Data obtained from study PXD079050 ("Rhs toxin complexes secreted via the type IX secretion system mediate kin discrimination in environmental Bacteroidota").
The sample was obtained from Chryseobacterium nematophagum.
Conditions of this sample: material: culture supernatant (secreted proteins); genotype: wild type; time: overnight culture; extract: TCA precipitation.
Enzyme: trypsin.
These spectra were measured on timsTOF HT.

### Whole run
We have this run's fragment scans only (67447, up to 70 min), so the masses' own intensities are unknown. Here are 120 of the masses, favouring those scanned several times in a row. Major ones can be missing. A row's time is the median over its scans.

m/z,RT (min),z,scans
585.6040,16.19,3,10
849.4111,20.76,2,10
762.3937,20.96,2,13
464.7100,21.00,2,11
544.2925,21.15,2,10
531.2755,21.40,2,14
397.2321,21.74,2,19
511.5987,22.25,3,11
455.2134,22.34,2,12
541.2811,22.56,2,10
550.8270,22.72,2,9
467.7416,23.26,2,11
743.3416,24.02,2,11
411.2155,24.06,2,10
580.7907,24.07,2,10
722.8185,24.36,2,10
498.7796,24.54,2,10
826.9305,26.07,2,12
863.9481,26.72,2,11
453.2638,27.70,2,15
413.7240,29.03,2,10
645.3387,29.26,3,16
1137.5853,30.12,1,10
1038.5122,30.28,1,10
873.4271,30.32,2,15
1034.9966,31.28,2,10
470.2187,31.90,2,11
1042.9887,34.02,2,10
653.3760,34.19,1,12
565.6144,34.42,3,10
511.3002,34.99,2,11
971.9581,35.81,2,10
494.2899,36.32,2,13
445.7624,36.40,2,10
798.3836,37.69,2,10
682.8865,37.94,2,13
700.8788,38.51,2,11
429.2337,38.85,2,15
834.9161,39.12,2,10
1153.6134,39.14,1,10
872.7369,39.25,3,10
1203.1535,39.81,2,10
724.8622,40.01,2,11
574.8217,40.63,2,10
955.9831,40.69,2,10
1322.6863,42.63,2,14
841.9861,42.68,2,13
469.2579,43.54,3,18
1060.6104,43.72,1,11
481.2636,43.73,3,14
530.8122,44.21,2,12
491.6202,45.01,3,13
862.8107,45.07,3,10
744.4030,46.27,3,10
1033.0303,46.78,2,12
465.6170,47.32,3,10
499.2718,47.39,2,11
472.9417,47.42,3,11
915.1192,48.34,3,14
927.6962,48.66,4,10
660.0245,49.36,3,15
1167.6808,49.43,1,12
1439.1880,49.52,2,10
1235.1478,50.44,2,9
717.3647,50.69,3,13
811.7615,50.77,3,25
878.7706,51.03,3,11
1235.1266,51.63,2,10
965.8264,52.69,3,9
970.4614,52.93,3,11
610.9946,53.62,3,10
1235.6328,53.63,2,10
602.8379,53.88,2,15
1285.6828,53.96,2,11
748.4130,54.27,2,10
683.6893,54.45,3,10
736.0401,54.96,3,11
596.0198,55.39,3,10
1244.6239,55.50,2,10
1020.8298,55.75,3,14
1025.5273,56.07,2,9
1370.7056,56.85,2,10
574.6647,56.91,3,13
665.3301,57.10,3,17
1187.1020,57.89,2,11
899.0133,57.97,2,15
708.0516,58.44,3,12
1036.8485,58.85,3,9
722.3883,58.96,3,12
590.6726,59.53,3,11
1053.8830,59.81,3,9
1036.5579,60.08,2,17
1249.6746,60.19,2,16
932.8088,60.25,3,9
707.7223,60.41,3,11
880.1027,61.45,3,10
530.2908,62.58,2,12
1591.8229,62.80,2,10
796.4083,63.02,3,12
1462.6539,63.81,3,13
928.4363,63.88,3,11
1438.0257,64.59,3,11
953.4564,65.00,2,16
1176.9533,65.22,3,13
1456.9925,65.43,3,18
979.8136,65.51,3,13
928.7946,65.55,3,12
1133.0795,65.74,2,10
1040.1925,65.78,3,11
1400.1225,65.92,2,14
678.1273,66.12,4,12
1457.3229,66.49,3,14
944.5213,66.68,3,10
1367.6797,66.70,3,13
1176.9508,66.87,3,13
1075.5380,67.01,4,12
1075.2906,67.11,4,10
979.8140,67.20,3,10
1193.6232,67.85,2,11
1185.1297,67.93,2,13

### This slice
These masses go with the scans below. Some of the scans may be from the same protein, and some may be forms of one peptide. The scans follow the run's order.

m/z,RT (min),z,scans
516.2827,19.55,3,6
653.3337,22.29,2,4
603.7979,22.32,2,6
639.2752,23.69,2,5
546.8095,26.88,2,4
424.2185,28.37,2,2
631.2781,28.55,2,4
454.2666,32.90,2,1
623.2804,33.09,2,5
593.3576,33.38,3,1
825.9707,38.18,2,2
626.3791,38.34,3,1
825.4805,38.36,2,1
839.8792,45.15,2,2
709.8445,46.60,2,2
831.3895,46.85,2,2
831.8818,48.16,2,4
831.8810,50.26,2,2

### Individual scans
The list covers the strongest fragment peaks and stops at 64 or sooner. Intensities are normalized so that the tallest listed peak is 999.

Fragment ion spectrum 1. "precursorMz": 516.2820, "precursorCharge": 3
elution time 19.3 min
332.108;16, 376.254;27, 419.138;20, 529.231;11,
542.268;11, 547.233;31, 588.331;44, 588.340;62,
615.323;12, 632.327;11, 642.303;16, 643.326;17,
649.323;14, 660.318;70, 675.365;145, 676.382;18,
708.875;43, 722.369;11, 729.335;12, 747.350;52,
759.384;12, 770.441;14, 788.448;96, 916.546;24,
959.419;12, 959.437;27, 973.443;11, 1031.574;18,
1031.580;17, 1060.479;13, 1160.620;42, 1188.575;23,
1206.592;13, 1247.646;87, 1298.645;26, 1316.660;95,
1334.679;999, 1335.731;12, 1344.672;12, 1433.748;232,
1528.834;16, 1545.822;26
Fragment ions: 376.254 y3, 588.331 y5, 675.365 y6, 788.448 y7, 916.546 y8, 1031.574 y9, 1160.620 y10, 1247.646 y11, 1334.679 y12, 1433.748 y13, 759.384 b7, 770.441 y7-18, 615.323 y11-18(2+), 1316.660 y12-18, 708.875 y13-17(2+), 332.108 int SED, 419.138 int SSED
ID: LVSSEDKISPDTKK (secure)

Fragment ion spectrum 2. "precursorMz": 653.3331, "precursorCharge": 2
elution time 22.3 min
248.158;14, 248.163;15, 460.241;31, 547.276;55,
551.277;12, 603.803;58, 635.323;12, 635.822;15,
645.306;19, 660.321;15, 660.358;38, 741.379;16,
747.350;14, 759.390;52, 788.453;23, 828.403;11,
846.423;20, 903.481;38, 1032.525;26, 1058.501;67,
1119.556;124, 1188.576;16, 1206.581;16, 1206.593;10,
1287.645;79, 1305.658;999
Fragment ions: 248.163 y2, 460.241 y4, 547.276 y5, 660.358 y6, 788.453 y7, 903.481 y8, 1032.525 y9, 1119.556 y10, 1206.581 y11, 603.803 y11(2+), 759.390 b7, 846.423 b8, 1058.501 b10, 551.277 y10-18(2+), 1188.576 y11-18, 741.379 b7-18, 1305.658 precursor
ID: VSSEDKISPDTK (secure)

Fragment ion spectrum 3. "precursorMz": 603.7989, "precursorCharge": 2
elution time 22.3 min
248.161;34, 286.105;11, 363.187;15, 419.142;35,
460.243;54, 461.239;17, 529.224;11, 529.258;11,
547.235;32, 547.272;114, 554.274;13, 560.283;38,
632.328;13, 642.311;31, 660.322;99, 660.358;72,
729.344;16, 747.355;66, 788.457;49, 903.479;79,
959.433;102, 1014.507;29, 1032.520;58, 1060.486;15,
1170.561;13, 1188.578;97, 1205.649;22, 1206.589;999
Against scan 2, the neutral mass is about 99.07 Da lighter. Recurring here: that scan's y2, y4, y5, y6, y7, y8 and y9. Shifted by that mass: scan 2's b7 to 660.322 (b6 here), b8 to 747.355 (b7 here), b10 to 959.433 (b9 here).
Fragment ions: 248.161 y2, 363.187 y3, 460.243 y4, 547.272 y5, 660.358 y6, 788.457 y7, 903.479 y8, 1032.520 y9, 560.283 y10(2+), 419.142 b4, 547.235 b5, 660.322 b6, 747.355 b7, 959.433 b9, 1060.486 b10, 529.258 y5-18, 1014.507 y9-18, 286.105 b3-18, 529.224 b5-18, 642.311 b6-18, 729.344 b7-18, 632.328 a6, 1206.589 precursor
ID: SSEDKISPDTK (secure)

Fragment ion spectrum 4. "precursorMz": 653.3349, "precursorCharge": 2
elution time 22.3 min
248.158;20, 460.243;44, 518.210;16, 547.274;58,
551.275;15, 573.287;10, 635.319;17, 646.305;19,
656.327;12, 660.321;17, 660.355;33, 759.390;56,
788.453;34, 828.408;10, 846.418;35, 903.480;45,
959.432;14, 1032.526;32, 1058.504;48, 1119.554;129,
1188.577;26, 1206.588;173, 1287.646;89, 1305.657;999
Same precursor as scan 2 and at about the same time. The peaks in common include scan 2's y4, y5, y6, y7, y8, y9, y10 and y11.
Fragment ions: 248.158 y2, 460.243 y4, 547.274 y5, 660.355 y6, 788.453 y7, 903.480 y8, 1032.526 y9, 1119.554 y10, 1206.588 y11, 518.210 b5, 646.305 b6, 759.390 b7, 846.418 b8, 1058.504 b10, 551.275 y10-18(2+), 1188.577 y11-18, 828.408 b8-18, 1305.657 precursor
ID: VSSEDKISPDTK (secure)

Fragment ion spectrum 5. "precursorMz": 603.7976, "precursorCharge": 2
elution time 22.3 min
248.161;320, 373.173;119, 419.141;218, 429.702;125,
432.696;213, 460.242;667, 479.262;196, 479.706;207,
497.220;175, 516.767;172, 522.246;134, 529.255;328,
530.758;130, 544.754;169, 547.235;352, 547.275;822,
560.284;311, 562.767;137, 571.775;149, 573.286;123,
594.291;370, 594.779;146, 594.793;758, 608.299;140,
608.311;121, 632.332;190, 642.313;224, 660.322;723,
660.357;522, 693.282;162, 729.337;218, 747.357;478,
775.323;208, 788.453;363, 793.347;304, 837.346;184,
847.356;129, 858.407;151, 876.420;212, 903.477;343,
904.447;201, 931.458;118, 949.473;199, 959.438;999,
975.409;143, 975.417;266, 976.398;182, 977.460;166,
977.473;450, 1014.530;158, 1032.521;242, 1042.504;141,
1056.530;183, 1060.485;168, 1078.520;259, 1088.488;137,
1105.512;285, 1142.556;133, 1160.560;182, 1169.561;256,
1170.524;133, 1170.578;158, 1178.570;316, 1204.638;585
The same precursor as scan 3 and at about the same time. Recurring here: that scan's y2, y4, y5, y6, y7, y8, y9 and y10(2+).
Fragment ions: 248.161 y2, 460.242 y4, 547.275 y5, 660.357 y6, 788.453 y7, 903.477 y8, 1032.521 y9, 516.767 y9(2+), 560.284 y10(2+), 419.141 b4, 547.235 b5, 660.322 b6, 747.357 b7, 959.438 b9, 1060.485 b10, 529.255 y5-18, 1014.530 y9-18, 642.313 b6-18, 729.337 b7-18, 594.793 precursor-18(2+), 373.173 int EDK
ID: SSEDKISPDTK (secure)

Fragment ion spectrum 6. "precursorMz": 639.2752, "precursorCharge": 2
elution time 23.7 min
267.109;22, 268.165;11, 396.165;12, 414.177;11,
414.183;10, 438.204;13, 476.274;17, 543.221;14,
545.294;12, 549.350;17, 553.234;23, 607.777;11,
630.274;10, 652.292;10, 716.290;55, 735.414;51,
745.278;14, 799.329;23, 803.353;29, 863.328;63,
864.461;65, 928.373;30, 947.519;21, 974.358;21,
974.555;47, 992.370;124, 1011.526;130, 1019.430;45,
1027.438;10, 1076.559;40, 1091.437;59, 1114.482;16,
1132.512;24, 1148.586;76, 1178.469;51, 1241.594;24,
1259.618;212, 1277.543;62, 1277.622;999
Fragment ions: 438.204 y4, 553.234 y5, 716.290 y6, 863.328 y7, 992.370 y8, 1091.437 y9, 1178.469 y10, 652.292 y6-64, 799.329 y7-64, 928.373 y8-64, 974.358 y8-18, 1027.438 y9-64, 268.165 b3-18, 630.274 precursor-18(2+), 1277.543 precursor
ID: VSVEM(ox)YDM(ox)SGK (secure)

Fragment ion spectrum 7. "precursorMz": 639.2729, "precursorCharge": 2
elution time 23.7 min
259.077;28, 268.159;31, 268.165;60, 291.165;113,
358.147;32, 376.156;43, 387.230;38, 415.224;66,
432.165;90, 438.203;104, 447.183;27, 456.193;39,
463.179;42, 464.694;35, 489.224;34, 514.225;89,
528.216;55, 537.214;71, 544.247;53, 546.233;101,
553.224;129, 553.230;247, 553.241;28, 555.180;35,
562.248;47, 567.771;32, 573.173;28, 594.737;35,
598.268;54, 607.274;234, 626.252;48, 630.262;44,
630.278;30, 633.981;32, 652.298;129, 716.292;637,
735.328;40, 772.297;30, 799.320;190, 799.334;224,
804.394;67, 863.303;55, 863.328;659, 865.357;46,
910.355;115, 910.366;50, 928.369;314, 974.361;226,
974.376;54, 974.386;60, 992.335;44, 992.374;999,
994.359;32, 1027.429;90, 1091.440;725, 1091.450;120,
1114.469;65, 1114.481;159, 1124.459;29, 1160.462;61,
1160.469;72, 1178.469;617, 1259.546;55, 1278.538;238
Same precursor as scan 6 and at about the same time. The peaks in common include scan 6's y4, y5, y6, y7, y8, y9 and y10.
Fragment ions: 291.165 y3, 438.203 y4, 553.230 y5, 716.292 y6, 863.328 y7, 432.165 y7(2+), 992.374 y8, 1091.440 y9, 546.233 y9(2+), 1178.469 y10, 415.224 b4, 562.248 b5, 652.298 y6-64, 799.334 y7-64, 928.369 y8-64, 974.361 y8-18, 514.225 y9-64(2+), 537.214 y9-18(2+), 1114.469 y10-64, 1160.462 y10-18, 268.165 b3-18, 544.247 b5-18, 607.274 precursor-64(2+), 630.262 precursor-18(2+), 376.156 int VEM(ox), 555.180 int EM(ox)YD, 573.173 int M(ox)YDM(ox)
ID: VSVEM(ox)YDM(ox)SGK (secure)

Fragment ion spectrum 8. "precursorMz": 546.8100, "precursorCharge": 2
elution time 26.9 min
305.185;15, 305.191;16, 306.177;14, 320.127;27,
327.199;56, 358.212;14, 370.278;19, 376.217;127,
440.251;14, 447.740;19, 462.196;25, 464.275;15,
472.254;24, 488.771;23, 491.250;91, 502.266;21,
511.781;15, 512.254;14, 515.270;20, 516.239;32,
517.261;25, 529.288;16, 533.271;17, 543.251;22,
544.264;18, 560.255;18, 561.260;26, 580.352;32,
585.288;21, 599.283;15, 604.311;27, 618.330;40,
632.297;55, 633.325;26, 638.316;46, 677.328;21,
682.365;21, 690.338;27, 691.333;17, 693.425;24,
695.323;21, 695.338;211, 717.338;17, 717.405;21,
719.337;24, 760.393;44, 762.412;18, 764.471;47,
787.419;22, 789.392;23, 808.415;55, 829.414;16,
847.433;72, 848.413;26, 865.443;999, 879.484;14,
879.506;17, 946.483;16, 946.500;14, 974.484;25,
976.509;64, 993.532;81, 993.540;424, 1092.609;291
Fragment ions: 305.185 y3, 376.217 y4, 491.250 y5, 638.316 y6, 695.338 y7, 808.415 y8, 865.443 y9, 993.540 y10, 717.405 b7, 946.500 b10, 358.212 y4-18, 677.328 y7-18, 847.433 y9-18, 848.413 y9-17, 976.509 y10-17, 1092.609 precursor, 320.127 int GFD
ID: VKGLGFDAASK (secure)

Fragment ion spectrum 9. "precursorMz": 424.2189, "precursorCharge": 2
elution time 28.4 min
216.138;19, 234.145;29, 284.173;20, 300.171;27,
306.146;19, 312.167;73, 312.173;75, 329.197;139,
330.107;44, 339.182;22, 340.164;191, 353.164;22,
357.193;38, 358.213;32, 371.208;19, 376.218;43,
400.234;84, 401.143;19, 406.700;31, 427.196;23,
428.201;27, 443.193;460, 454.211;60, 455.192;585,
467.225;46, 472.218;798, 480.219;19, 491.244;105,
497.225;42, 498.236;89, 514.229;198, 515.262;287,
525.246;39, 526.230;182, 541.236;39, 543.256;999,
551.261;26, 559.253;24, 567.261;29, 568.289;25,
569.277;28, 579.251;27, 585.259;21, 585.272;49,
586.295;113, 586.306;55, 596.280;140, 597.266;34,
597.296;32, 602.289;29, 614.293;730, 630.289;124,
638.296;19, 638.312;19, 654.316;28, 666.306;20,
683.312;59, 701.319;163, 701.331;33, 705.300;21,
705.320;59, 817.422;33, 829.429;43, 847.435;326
Fragment ions: none
ID: no confident match

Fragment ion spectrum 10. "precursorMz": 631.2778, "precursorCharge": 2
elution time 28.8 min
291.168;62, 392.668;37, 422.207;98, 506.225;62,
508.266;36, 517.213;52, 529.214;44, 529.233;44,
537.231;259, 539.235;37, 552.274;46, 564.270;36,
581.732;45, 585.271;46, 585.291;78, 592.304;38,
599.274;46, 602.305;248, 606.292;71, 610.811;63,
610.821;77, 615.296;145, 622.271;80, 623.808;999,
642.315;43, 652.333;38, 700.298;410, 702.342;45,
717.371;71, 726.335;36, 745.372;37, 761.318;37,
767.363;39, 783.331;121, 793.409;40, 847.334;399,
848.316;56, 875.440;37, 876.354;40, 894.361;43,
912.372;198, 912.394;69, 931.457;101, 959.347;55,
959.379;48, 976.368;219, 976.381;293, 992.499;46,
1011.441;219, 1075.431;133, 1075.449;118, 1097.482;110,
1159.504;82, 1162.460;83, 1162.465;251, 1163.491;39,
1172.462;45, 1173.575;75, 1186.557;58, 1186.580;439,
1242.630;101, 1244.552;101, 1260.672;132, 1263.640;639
Against scan 7, this peptide measures about 15.99 Da lighter. Shared peaks include that scan's y3. Moved by the same mass: scan 7's y4 to 422.207, y5 to 537.231, y6 to 700.298, y7 to 847.334, y8 to 976.381.
Fragment ions: 291.168 y3, 422.207 y4, 537.231 y5, 700.298 y6, 847.334 y7, 976.381 y8, 1075.449 y9, 1162.465 y10, 581.732 y10(2+), 783.331 y7-64, 912.372 y8-64, 959.347 y8-17, 1011.441 y9-64, 529.214 y9-18(2+), 599.274 precursor-64(2+), 622.271 precursor-18(2+)
ID: VSVEM(ox)YDMSGK (secure)

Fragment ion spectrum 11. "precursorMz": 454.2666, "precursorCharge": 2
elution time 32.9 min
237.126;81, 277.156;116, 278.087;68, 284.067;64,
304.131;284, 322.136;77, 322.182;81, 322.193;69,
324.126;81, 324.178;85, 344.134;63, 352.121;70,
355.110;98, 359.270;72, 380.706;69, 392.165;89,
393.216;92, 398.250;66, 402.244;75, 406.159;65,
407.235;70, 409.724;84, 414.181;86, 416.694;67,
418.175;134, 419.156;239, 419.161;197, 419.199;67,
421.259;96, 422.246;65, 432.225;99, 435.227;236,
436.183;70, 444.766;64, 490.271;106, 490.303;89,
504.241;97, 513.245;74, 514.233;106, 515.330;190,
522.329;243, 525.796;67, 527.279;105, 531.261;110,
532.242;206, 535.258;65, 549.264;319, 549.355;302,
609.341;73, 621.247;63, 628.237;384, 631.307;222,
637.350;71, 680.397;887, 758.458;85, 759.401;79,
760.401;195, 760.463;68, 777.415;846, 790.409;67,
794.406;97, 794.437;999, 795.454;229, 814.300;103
Fragment ions: 359.270 y3, 522.329 y4, 680.397 y6, 794.437 y7, 549.264 b5, 777.415 y7-17, 531.261 b5-18, 532.242 b5-17, 435.227 int GTYI, 436.183 int NGTY
ID: INGTYIVK (probable)

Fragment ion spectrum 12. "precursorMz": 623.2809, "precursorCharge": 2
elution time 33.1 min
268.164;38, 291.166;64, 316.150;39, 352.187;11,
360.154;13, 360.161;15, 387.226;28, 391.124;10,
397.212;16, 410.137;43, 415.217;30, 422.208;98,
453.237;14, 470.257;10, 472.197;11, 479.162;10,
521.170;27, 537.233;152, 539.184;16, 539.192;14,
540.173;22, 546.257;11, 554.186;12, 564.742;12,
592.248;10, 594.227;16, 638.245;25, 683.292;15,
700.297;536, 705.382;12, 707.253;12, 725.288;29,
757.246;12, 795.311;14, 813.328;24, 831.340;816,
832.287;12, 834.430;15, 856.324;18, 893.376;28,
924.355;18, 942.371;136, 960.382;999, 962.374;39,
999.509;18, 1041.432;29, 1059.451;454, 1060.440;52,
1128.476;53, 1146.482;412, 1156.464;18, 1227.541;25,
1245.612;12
Against scan 10, the neutral mass is about 15.99 Da lighter. Recurring here: that scan's y3, y4, y5 and y6. Shifted by that mass: scan 10's y7 to 831.340, y8 to 960.382, y9 to 1059.451, y10 to 1146.482.
Fragment ions: 291.166 y3, 422.208 y4, 537.233 y5, 700.297 y6, 831.340 y7, 960.382 y8, 1059.451 y9, 1146.482 y10, 415.217 b4, 546.257 b5, 813.328 y7-18, 942.371 y8-18, 1041.432 y9-18, 1128.476 y10-18, 564.742 y10-18(2+), 268.164 b3-18, 397.212 b4-18, 387.226 a4, 316.150 int SVE, 360.161 int VEM, 410.137 int MYD, 539.184 int EMYD
ID: VSVEMYDMSGK (secure)

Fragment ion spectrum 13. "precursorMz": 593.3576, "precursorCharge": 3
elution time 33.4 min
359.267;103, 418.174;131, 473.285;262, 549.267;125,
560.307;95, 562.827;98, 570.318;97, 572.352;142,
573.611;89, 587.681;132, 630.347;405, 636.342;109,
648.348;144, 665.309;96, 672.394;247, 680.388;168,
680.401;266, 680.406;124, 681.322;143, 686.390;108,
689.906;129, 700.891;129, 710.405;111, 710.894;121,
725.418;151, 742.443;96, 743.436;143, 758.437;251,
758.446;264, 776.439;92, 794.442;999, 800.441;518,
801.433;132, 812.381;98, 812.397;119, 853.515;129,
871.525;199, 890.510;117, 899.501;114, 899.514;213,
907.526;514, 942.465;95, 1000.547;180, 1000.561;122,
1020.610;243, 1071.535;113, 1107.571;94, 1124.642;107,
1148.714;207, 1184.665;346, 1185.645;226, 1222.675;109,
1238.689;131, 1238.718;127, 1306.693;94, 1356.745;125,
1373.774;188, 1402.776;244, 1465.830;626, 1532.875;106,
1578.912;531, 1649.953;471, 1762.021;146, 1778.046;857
Against scan 11, the neutral mass is about 870.53 Da heavier. Recurring here: scan 11's y3, y6 and y7.
Fragment ions: 359.267 y3, 680.401 y6, 794.442 y7, 907.526 y8, 1020.610 y9, 1148.714 y10, 689.906 y12(2+), 1465.830 y13, 1578.912 y14, 1649.953 y15, 630.347 b6, 758.437 b7, 871.525 b8, 710.405 b13(2+), 1532.875 b14, 776.439 y7-18, 890.510 y8-17, 853.515 b8-18, 1238.718 b12-18, 1402.776 b13-17, 587.681 precursor-17(3+), 1778.046 precursor
ID: KAISTEKLINGTYIVK (secure)

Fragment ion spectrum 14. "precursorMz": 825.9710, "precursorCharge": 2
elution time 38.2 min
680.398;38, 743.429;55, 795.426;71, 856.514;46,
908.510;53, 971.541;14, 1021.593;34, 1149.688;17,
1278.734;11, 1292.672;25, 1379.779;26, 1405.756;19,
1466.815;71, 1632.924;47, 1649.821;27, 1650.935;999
Against scan 13, this peptide measures about 127.12 Da lighter. Shared peaks include scan 13's y6. Moved by the same mass: that scan's b14 to 1405.756 (b13 here), y10 to 1021.593 (y9 here).
Fragment ions: 680.398 y6, 795.426 y7, 908.510 y8, 1021.593 y9, 1149.688 y10, 1278.734 y11, 1379.779 y12, 1466.815 y13, 743.429 b7, 856.514 b8, 971.541 b9, 1292.672 b12, 1405.756 b13, 1650.935 precursor
ID: AISTEKLIN(deam)GTYIVK (secure)

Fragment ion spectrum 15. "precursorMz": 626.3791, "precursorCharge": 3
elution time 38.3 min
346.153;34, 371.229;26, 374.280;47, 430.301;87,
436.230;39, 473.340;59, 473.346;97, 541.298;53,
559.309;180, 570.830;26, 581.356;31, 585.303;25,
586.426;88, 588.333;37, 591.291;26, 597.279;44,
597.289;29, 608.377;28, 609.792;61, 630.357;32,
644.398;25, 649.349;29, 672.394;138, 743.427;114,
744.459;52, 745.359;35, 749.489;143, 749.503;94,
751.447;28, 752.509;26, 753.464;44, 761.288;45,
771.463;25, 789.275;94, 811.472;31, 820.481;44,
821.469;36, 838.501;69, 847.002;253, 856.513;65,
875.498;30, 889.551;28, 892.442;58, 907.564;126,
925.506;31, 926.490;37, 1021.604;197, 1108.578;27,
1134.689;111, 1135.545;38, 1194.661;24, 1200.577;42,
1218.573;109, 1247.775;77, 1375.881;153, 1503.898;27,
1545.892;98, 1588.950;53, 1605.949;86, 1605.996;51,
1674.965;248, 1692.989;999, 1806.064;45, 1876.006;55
Against scan 14, the neutral mass is about 226.19 Da heavier. Recurring here: that scan's b7 and b8. Moved by the same mass: that scan's y7 to 1021.604 (y9 here), y8 to 1134.689 (y10 here), y9 to 1247.775 (y11 here), y10 to 1375.881 (y12 here), y12 to 1605.949 (y14 here).
Fragment ions: 374.280 y3, 473.346 y4, 586.426 y5, 749.489 y6, 907.564 y8, 1021.604 y9, 1134.689 y10, 1247.775 y11, 1375.881 y12, 1605.949 y14, 1692.989 y15, 847.002 y15(2+), 1806.064 y16, 630.357 b6, 743.427 b7, 856.513 b8, 889.551 y8-18, 744.459 y13-17(2+), 1588.950 y14-17, 1674.965 y15-18, 838.501 b8-18, 371.229 int EKL
ID: AISTEKLINGTYIVKVK (secure)

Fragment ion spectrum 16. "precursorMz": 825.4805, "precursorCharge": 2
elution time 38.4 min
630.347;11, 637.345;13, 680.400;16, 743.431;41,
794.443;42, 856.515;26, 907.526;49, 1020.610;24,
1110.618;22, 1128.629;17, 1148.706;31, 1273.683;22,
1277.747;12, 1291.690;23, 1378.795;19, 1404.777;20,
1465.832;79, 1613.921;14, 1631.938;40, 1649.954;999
Compared with scan 14, this peptide measures about 0.98 Da lighter. Shared peaks include scan 14's b7, b8 and y6. Moved by the same mass: that scan's b12 to 1291.690, b13 to 1404.777, y7 to 794.443, y8 to 907.526, y9 to 1020.610.
Fragment ions: 680.400 y6, 794.443 y7, 907.526 y8, 1020.610 y9, 1148.706 y10, 1277.747 y11, 1378.795 y12, 1465.832 y13, 630.347 b6, 743.431 b7, 856.515 b8, 1128.629 b11, 1291.690 b12, 1404.777 b13, 1110.618 b11-18, 1273.683 b12-18, 637.345 b12-18(2+), 1649.954 precursor
ID: AISTEKLINGTYIVK (secure)

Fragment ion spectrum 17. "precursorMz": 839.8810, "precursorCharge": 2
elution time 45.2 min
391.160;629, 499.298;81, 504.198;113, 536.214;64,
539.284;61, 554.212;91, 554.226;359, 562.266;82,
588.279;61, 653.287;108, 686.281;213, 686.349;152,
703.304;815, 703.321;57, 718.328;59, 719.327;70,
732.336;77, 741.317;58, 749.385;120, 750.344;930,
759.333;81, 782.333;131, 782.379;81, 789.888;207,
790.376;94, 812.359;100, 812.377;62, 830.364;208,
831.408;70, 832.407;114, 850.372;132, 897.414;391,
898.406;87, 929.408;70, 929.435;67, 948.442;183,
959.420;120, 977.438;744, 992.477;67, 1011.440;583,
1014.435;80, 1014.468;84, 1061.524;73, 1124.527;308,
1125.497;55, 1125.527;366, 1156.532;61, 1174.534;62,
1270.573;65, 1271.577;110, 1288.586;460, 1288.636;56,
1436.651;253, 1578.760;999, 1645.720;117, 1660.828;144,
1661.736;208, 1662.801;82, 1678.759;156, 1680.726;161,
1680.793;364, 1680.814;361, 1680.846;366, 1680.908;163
Fragment ions: 653.287 y6, 750.344 y7, 897.414 y8, 1125.527 y10, 1288.586 y11, 718.328 y12(2+), 391.160 b3, 554.226 b4, 782.333 b6, 929.408 b7, 686.349 y7-64, 732.336 y7-18, 948.442 y9-64, 1061.524 y10-64, 1270.573 y11-18, 1271.577 y11-17, 536.214 b4-18
ID: NEFYIN(deam)FPSNTM(ox)GK (uncertain)

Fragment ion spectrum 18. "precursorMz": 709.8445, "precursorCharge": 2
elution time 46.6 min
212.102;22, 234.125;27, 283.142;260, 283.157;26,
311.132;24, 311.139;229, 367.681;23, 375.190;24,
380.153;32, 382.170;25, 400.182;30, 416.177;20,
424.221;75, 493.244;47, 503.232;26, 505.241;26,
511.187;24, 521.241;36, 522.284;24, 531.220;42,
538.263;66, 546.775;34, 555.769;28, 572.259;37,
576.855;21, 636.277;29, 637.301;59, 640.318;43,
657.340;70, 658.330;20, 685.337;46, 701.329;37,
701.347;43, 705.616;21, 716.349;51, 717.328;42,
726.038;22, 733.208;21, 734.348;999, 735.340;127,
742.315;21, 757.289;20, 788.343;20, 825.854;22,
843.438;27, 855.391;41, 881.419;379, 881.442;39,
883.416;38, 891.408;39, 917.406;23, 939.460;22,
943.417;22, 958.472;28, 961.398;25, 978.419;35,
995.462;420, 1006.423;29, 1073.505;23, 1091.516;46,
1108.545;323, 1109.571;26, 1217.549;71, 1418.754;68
Fragment ions: 637.301 y6, 734.348 y7, 367.681 y7(2+), 881.419 y8, 995.462 y9, 1108.545 y10, 311.139 b2, 424.221 b3, 538.263 b4, 685.337 b5, 716.349 y7-18, 717.328 y7-17, 978.419 y9-17, 1091.516 y10-17, 521.241 b4-17, 283.142 a2, 657.340 a5, 701.329 precursor-17(2+), 400.182 int PSNT, 531.220 int PSNTM
ID: FYINFPSNTMGK (probable)

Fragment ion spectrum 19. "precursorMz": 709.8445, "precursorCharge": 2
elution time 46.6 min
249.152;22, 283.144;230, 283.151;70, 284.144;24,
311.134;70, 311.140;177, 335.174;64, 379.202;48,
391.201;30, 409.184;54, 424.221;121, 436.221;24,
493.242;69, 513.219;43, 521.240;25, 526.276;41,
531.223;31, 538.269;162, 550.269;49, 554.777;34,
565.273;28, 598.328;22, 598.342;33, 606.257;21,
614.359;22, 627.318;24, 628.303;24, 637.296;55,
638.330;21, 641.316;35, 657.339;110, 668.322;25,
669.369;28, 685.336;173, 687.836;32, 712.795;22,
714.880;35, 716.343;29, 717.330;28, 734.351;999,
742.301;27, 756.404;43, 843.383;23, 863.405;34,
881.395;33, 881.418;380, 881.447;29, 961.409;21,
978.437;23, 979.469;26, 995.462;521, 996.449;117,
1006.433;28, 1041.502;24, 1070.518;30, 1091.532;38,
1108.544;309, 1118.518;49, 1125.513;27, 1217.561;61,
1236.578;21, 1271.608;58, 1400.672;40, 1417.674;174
The same precursor as scan 18 and at about the same time. The peaks in common include that scan's b3, b4, b5, y6, y7, y8, y9 and y10.
Fragment ions: 335.174 y3, 436.221 y4, 550.269 y5, 637.296 y6, 734.351 y7, 881.418 y8, 995.462 y9, 1108.544 y10, 554.777 y10(2+), 1271.608 y11, 311.140 b2, 424.221 b3, 538.269 b4, 685.336 b5, 716.343 y7-18, 717.330 y7-17, 863.405 y8-18, 978.437 y9-17, 1091.532 y10-17, 521.240 b4-17, 283.144 a2, 657.339 a5, 391.201 int YIN, 531.223 int PSNTM
ID: FYINFPSNTMGK (secure)

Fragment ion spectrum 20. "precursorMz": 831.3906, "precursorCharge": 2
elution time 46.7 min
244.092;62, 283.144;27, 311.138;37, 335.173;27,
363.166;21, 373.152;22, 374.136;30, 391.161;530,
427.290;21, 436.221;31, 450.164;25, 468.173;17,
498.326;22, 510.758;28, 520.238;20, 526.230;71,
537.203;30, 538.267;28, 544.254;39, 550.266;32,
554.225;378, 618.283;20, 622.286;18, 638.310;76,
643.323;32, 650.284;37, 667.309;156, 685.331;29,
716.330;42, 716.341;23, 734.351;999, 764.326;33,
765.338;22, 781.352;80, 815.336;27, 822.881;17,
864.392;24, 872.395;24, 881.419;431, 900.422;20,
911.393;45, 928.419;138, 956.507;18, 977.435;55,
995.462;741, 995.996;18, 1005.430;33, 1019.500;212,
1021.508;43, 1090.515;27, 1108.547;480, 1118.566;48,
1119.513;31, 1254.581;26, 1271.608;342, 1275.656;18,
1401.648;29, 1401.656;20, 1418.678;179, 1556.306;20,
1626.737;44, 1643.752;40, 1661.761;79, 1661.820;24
Relative to scan 18, the neutral mass is about 243.09 Da heavier. Shared peaks include that scan's y7, y8, y9 and y10. Shifted by that mass: scan 18's b2 to 554.225 (b4 here), b3 to 667.309 (b5 here), b4 to 781.352 (b6 here), b5 to 928.419 (b7 here).
Fragment ions: 335.173 y3, 436.221 y4, 550.266 y5, 734.351 y7, 881.419 y8, 995.462 y9, 1108.547 y10, 1271.608 y11, 1418.678 y12, 244.092 b2, 391.161 b3, 554.225 b4, 667.309 b5, 781.352 b6, 928.419 b7, 716.341 y7-18, 864.392 y8-17, 1254.581 y11-17, 1401.648 y12-17, 373.152 b3-18, 374.136 b3-17, 537.203 b4-17, 650.284 b5-17, 764.326 b6-17, 911.393 b7-17, 363.166 a3, 526.230 a4, 900.422 a7, 1661.761 precursor, 283.144 int FY-28, 311.138 int FY, 538.267 int FYIN
ID: NEFYINFPSNTMGK (secure)

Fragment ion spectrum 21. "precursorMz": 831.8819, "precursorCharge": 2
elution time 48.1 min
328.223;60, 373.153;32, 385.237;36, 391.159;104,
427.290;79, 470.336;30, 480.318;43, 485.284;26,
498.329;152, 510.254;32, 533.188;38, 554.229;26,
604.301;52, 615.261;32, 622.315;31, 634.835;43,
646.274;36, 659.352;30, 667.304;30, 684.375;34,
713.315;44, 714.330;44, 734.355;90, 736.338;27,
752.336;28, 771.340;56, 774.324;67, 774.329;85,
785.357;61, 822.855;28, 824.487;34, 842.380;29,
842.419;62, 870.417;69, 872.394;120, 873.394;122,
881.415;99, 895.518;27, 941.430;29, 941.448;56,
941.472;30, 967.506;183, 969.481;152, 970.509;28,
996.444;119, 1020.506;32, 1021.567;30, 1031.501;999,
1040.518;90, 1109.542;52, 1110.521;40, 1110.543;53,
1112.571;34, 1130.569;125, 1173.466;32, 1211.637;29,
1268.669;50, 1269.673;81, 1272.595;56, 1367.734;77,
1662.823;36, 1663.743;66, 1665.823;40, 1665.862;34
Compared with scan 20, the neutral mass is about 0.98 Da heavier. Shared peaks include scan 20's b3, b4, b5, y7 and y8. Moved by the same mass: that scan's y9 to 996.444, y10 to 1109.542, y11 to 1272.595.
Fragment ions: 734.355 y7, 881.415 y8, 996.444 y9, 1109.542 y10, 1272.595 y11, 391.159 b3, 554.229 b4, 667.304 b5, 373.153 b3-18, 1110.543 y10 13C
ID: NEFYIN(deam)FPSNTMGK (favoured)

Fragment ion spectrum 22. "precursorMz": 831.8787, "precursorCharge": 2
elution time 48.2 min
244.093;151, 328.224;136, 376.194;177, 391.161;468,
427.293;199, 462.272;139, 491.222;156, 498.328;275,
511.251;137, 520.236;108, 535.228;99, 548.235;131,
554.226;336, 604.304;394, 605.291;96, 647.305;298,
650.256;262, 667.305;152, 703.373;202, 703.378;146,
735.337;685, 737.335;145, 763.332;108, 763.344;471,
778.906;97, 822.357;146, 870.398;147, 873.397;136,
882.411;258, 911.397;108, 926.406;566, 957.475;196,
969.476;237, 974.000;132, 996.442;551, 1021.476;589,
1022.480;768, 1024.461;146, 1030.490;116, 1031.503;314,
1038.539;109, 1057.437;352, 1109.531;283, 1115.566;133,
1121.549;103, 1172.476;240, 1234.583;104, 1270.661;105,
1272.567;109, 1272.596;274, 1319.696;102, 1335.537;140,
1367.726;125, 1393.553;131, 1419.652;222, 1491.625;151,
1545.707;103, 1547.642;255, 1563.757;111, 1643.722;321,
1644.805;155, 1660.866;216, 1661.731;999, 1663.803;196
Against scan 20, this peptide measures about 0.98 Da heavier. Shared peaks include scan 20's b2, b3, b4 and b5. Shifted by that mass: that scan's y7 to 735.337, y8 to 882.411, y9 to 996.442, y10 to 1109.531, y11 to 1272.596.
Fragment ions: 735.337 y7, 882.411 y8, 996.442 y9, 1109.531 y10, 1272.596 y11, 1419.652 y12, 244.093 b2, 391.161 b3, 554.226 b4, 667.305 b5, 763.344 b6-18, 911.397 b7-17
ID: NEFYINFPSN(deam)TMGK (favoured)

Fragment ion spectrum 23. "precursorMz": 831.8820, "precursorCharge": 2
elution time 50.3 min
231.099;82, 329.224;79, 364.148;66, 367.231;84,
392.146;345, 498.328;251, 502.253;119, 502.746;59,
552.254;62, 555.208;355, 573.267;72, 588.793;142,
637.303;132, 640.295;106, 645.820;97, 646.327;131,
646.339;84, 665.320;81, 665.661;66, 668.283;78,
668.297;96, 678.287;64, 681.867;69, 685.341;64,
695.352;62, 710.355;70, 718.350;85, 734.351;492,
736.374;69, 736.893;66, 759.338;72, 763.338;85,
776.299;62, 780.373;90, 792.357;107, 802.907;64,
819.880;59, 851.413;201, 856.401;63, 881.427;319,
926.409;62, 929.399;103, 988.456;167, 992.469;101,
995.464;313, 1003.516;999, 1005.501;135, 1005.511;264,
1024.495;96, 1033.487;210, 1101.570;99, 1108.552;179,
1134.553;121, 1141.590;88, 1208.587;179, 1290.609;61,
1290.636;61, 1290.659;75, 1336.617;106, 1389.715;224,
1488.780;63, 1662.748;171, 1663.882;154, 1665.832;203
Compared with scan 20, the neutral mass is about 0.98 Da heavier. Shared peaks include that scan's y7, y8, y9 and y10. Moved by the same mass: scan 20's b3 to 392.146, b4 to 555.208, b5 to 668.297, b7 to 929.399.
Fragment ions: 637.303 y6, 734.351 y7, 881.427 y8, 995.464 y9, 1108.552 y10, 392.146 b3, 555.208 b4, 668.297 b5, 929.399 b7, 364.148 a3, 640.295 a5, 1662.748 precursor
ID: N(deam)EFYINFPSNTMGK (probable)

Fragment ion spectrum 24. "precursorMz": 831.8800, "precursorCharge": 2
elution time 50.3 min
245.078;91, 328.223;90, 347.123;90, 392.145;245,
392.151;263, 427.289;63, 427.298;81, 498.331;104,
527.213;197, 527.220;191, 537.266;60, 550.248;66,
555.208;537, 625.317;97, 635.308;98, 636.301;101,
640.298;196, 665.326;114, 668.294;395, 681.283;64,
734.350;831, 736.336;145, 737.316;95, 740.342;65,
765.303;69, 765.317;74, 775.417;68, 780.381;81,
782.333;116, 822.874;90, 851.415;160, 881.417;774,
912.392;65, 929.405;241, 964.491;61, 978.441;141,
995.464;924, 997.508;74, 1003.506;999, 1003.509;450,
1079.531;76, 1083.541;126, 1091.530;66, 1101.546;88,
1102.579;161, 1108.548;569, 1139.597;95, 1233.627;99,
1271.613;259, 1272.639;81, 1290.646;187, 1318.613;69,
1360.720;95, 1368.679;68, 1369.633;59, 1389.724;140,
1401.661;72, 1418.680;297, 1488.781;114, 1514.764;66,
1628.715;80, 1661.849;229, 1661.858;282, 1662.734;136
The same precursor as scan 23 and at about the same time. Recurring here: that scan's b3, b4, b5, b7, y7, y8, y9 and y10.
Fragment ions: 734.350 y7, 881.417 y8, 995.464 y9, 1108.548 y10, 1271.613 y11, 636.301 y11(2+), 1418.680 y12, 245.078 b2, 392.145 b3, 555.208 b4, 668.294 b5, 782.333 b6, 929.405 b7, 978.441 y9-17, 1091.530 y10-17, 1401.661 y12-17, 765.303 b6-17, 527.213 a4, 640.298 a5, 822.874 precursor-18(2+)
ID: N(deam)EFYINFPSNTMGK (probable)

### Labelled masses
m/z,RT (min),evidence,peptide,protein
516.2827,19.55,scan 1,LVSSEDKISPDTKK,T9SS C-terminal target domain-containing protein (A0A3M7L755)
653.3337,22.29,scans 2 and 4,VSSEDKISPDTK,T9SS C-terminal target domain-containing protein (A0A3M7L755)
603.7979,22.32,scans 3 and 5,SSEDKISPDTK,T9SS C-terminal target domain-containing protein (A0A3M7L755)
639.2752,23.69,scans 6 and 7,VSVEM(ox)YDM(ox)SGK,T9SS C-terminal target domain-containing protein (A0A3M7L755)
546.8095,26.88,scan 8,VKGLGFDAASK,T9SS C-terminal target domain-containing protein (A0A3M7L755)
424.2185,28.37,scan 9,no label,-
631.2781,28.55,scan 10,VSVEM(ox)YDMSGK,T9SS C-terminal target domain-containing protein (A0A3M7L755)
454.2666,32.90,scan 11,INGTYIVK,T9SS C-terminal target domain-containing protein (A0A3M7L755)
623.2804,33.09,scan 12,VSVEMYDMSGK,T9SS C-terminal target domain-containing protein (A0A3M7L755)
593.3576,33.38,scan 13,KAISTEKLINGTYIVK,T9SS C-terminal target domain-containing protein (A0A3M7L755)
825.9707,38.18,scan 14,AISTEKLIN(deam)GTYIVK,T9SS C-terminal target domain-containing protein (A0A3M7L755)
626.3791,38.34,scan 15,AISTEKLINGTYIVKVK,T9SS C-terminal target domain-containing protein (A0A3M7L755)
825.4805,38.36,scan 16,AISTEKLINGTYIVK,T9SS C-terminal target domain-containing protein (A0A3M7L755)
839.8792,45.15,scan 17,NEFYIN(deam)FPSNTM(ox)GK (uncertain),"T9SS C-terminal target domain-containing protein (A0A3M7L755), if the peptide is right"
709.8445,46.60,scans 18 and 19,FYINFPSNTMGK,T9SS C-terminal target domain-containing protein (A0A3M7L755)
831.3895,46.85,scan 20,NEFYINFPSNTMGK,T9SS C-terminal target domain-containing protein (A0A3M7L755)
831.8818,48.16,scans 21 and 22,NEFYIN(deam)FPSNTMGK (uncertain),"T9SS C-terminal target domain-containing protein (A0A3M7L755), if the peptide is right"
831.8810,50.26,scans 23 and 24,N(deam)EFYINFPSNTMGK,T9SS C-terminal target domain-containing protein (A0A3M7L755)

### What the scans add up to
- Scans 1, 2, 3, 4, 5, 6, 7, 8, 10, 11, 12, 13, 14, 15, 16, 18, 19, 20, 23 and 24: 11 peptides of T9SS C-terminal target domain-containing protein (D1632_13320, A0A3M7L755). These scans cover residues 797-861 of its 866 residues. Scans 17, 21 and 22 may belong here too.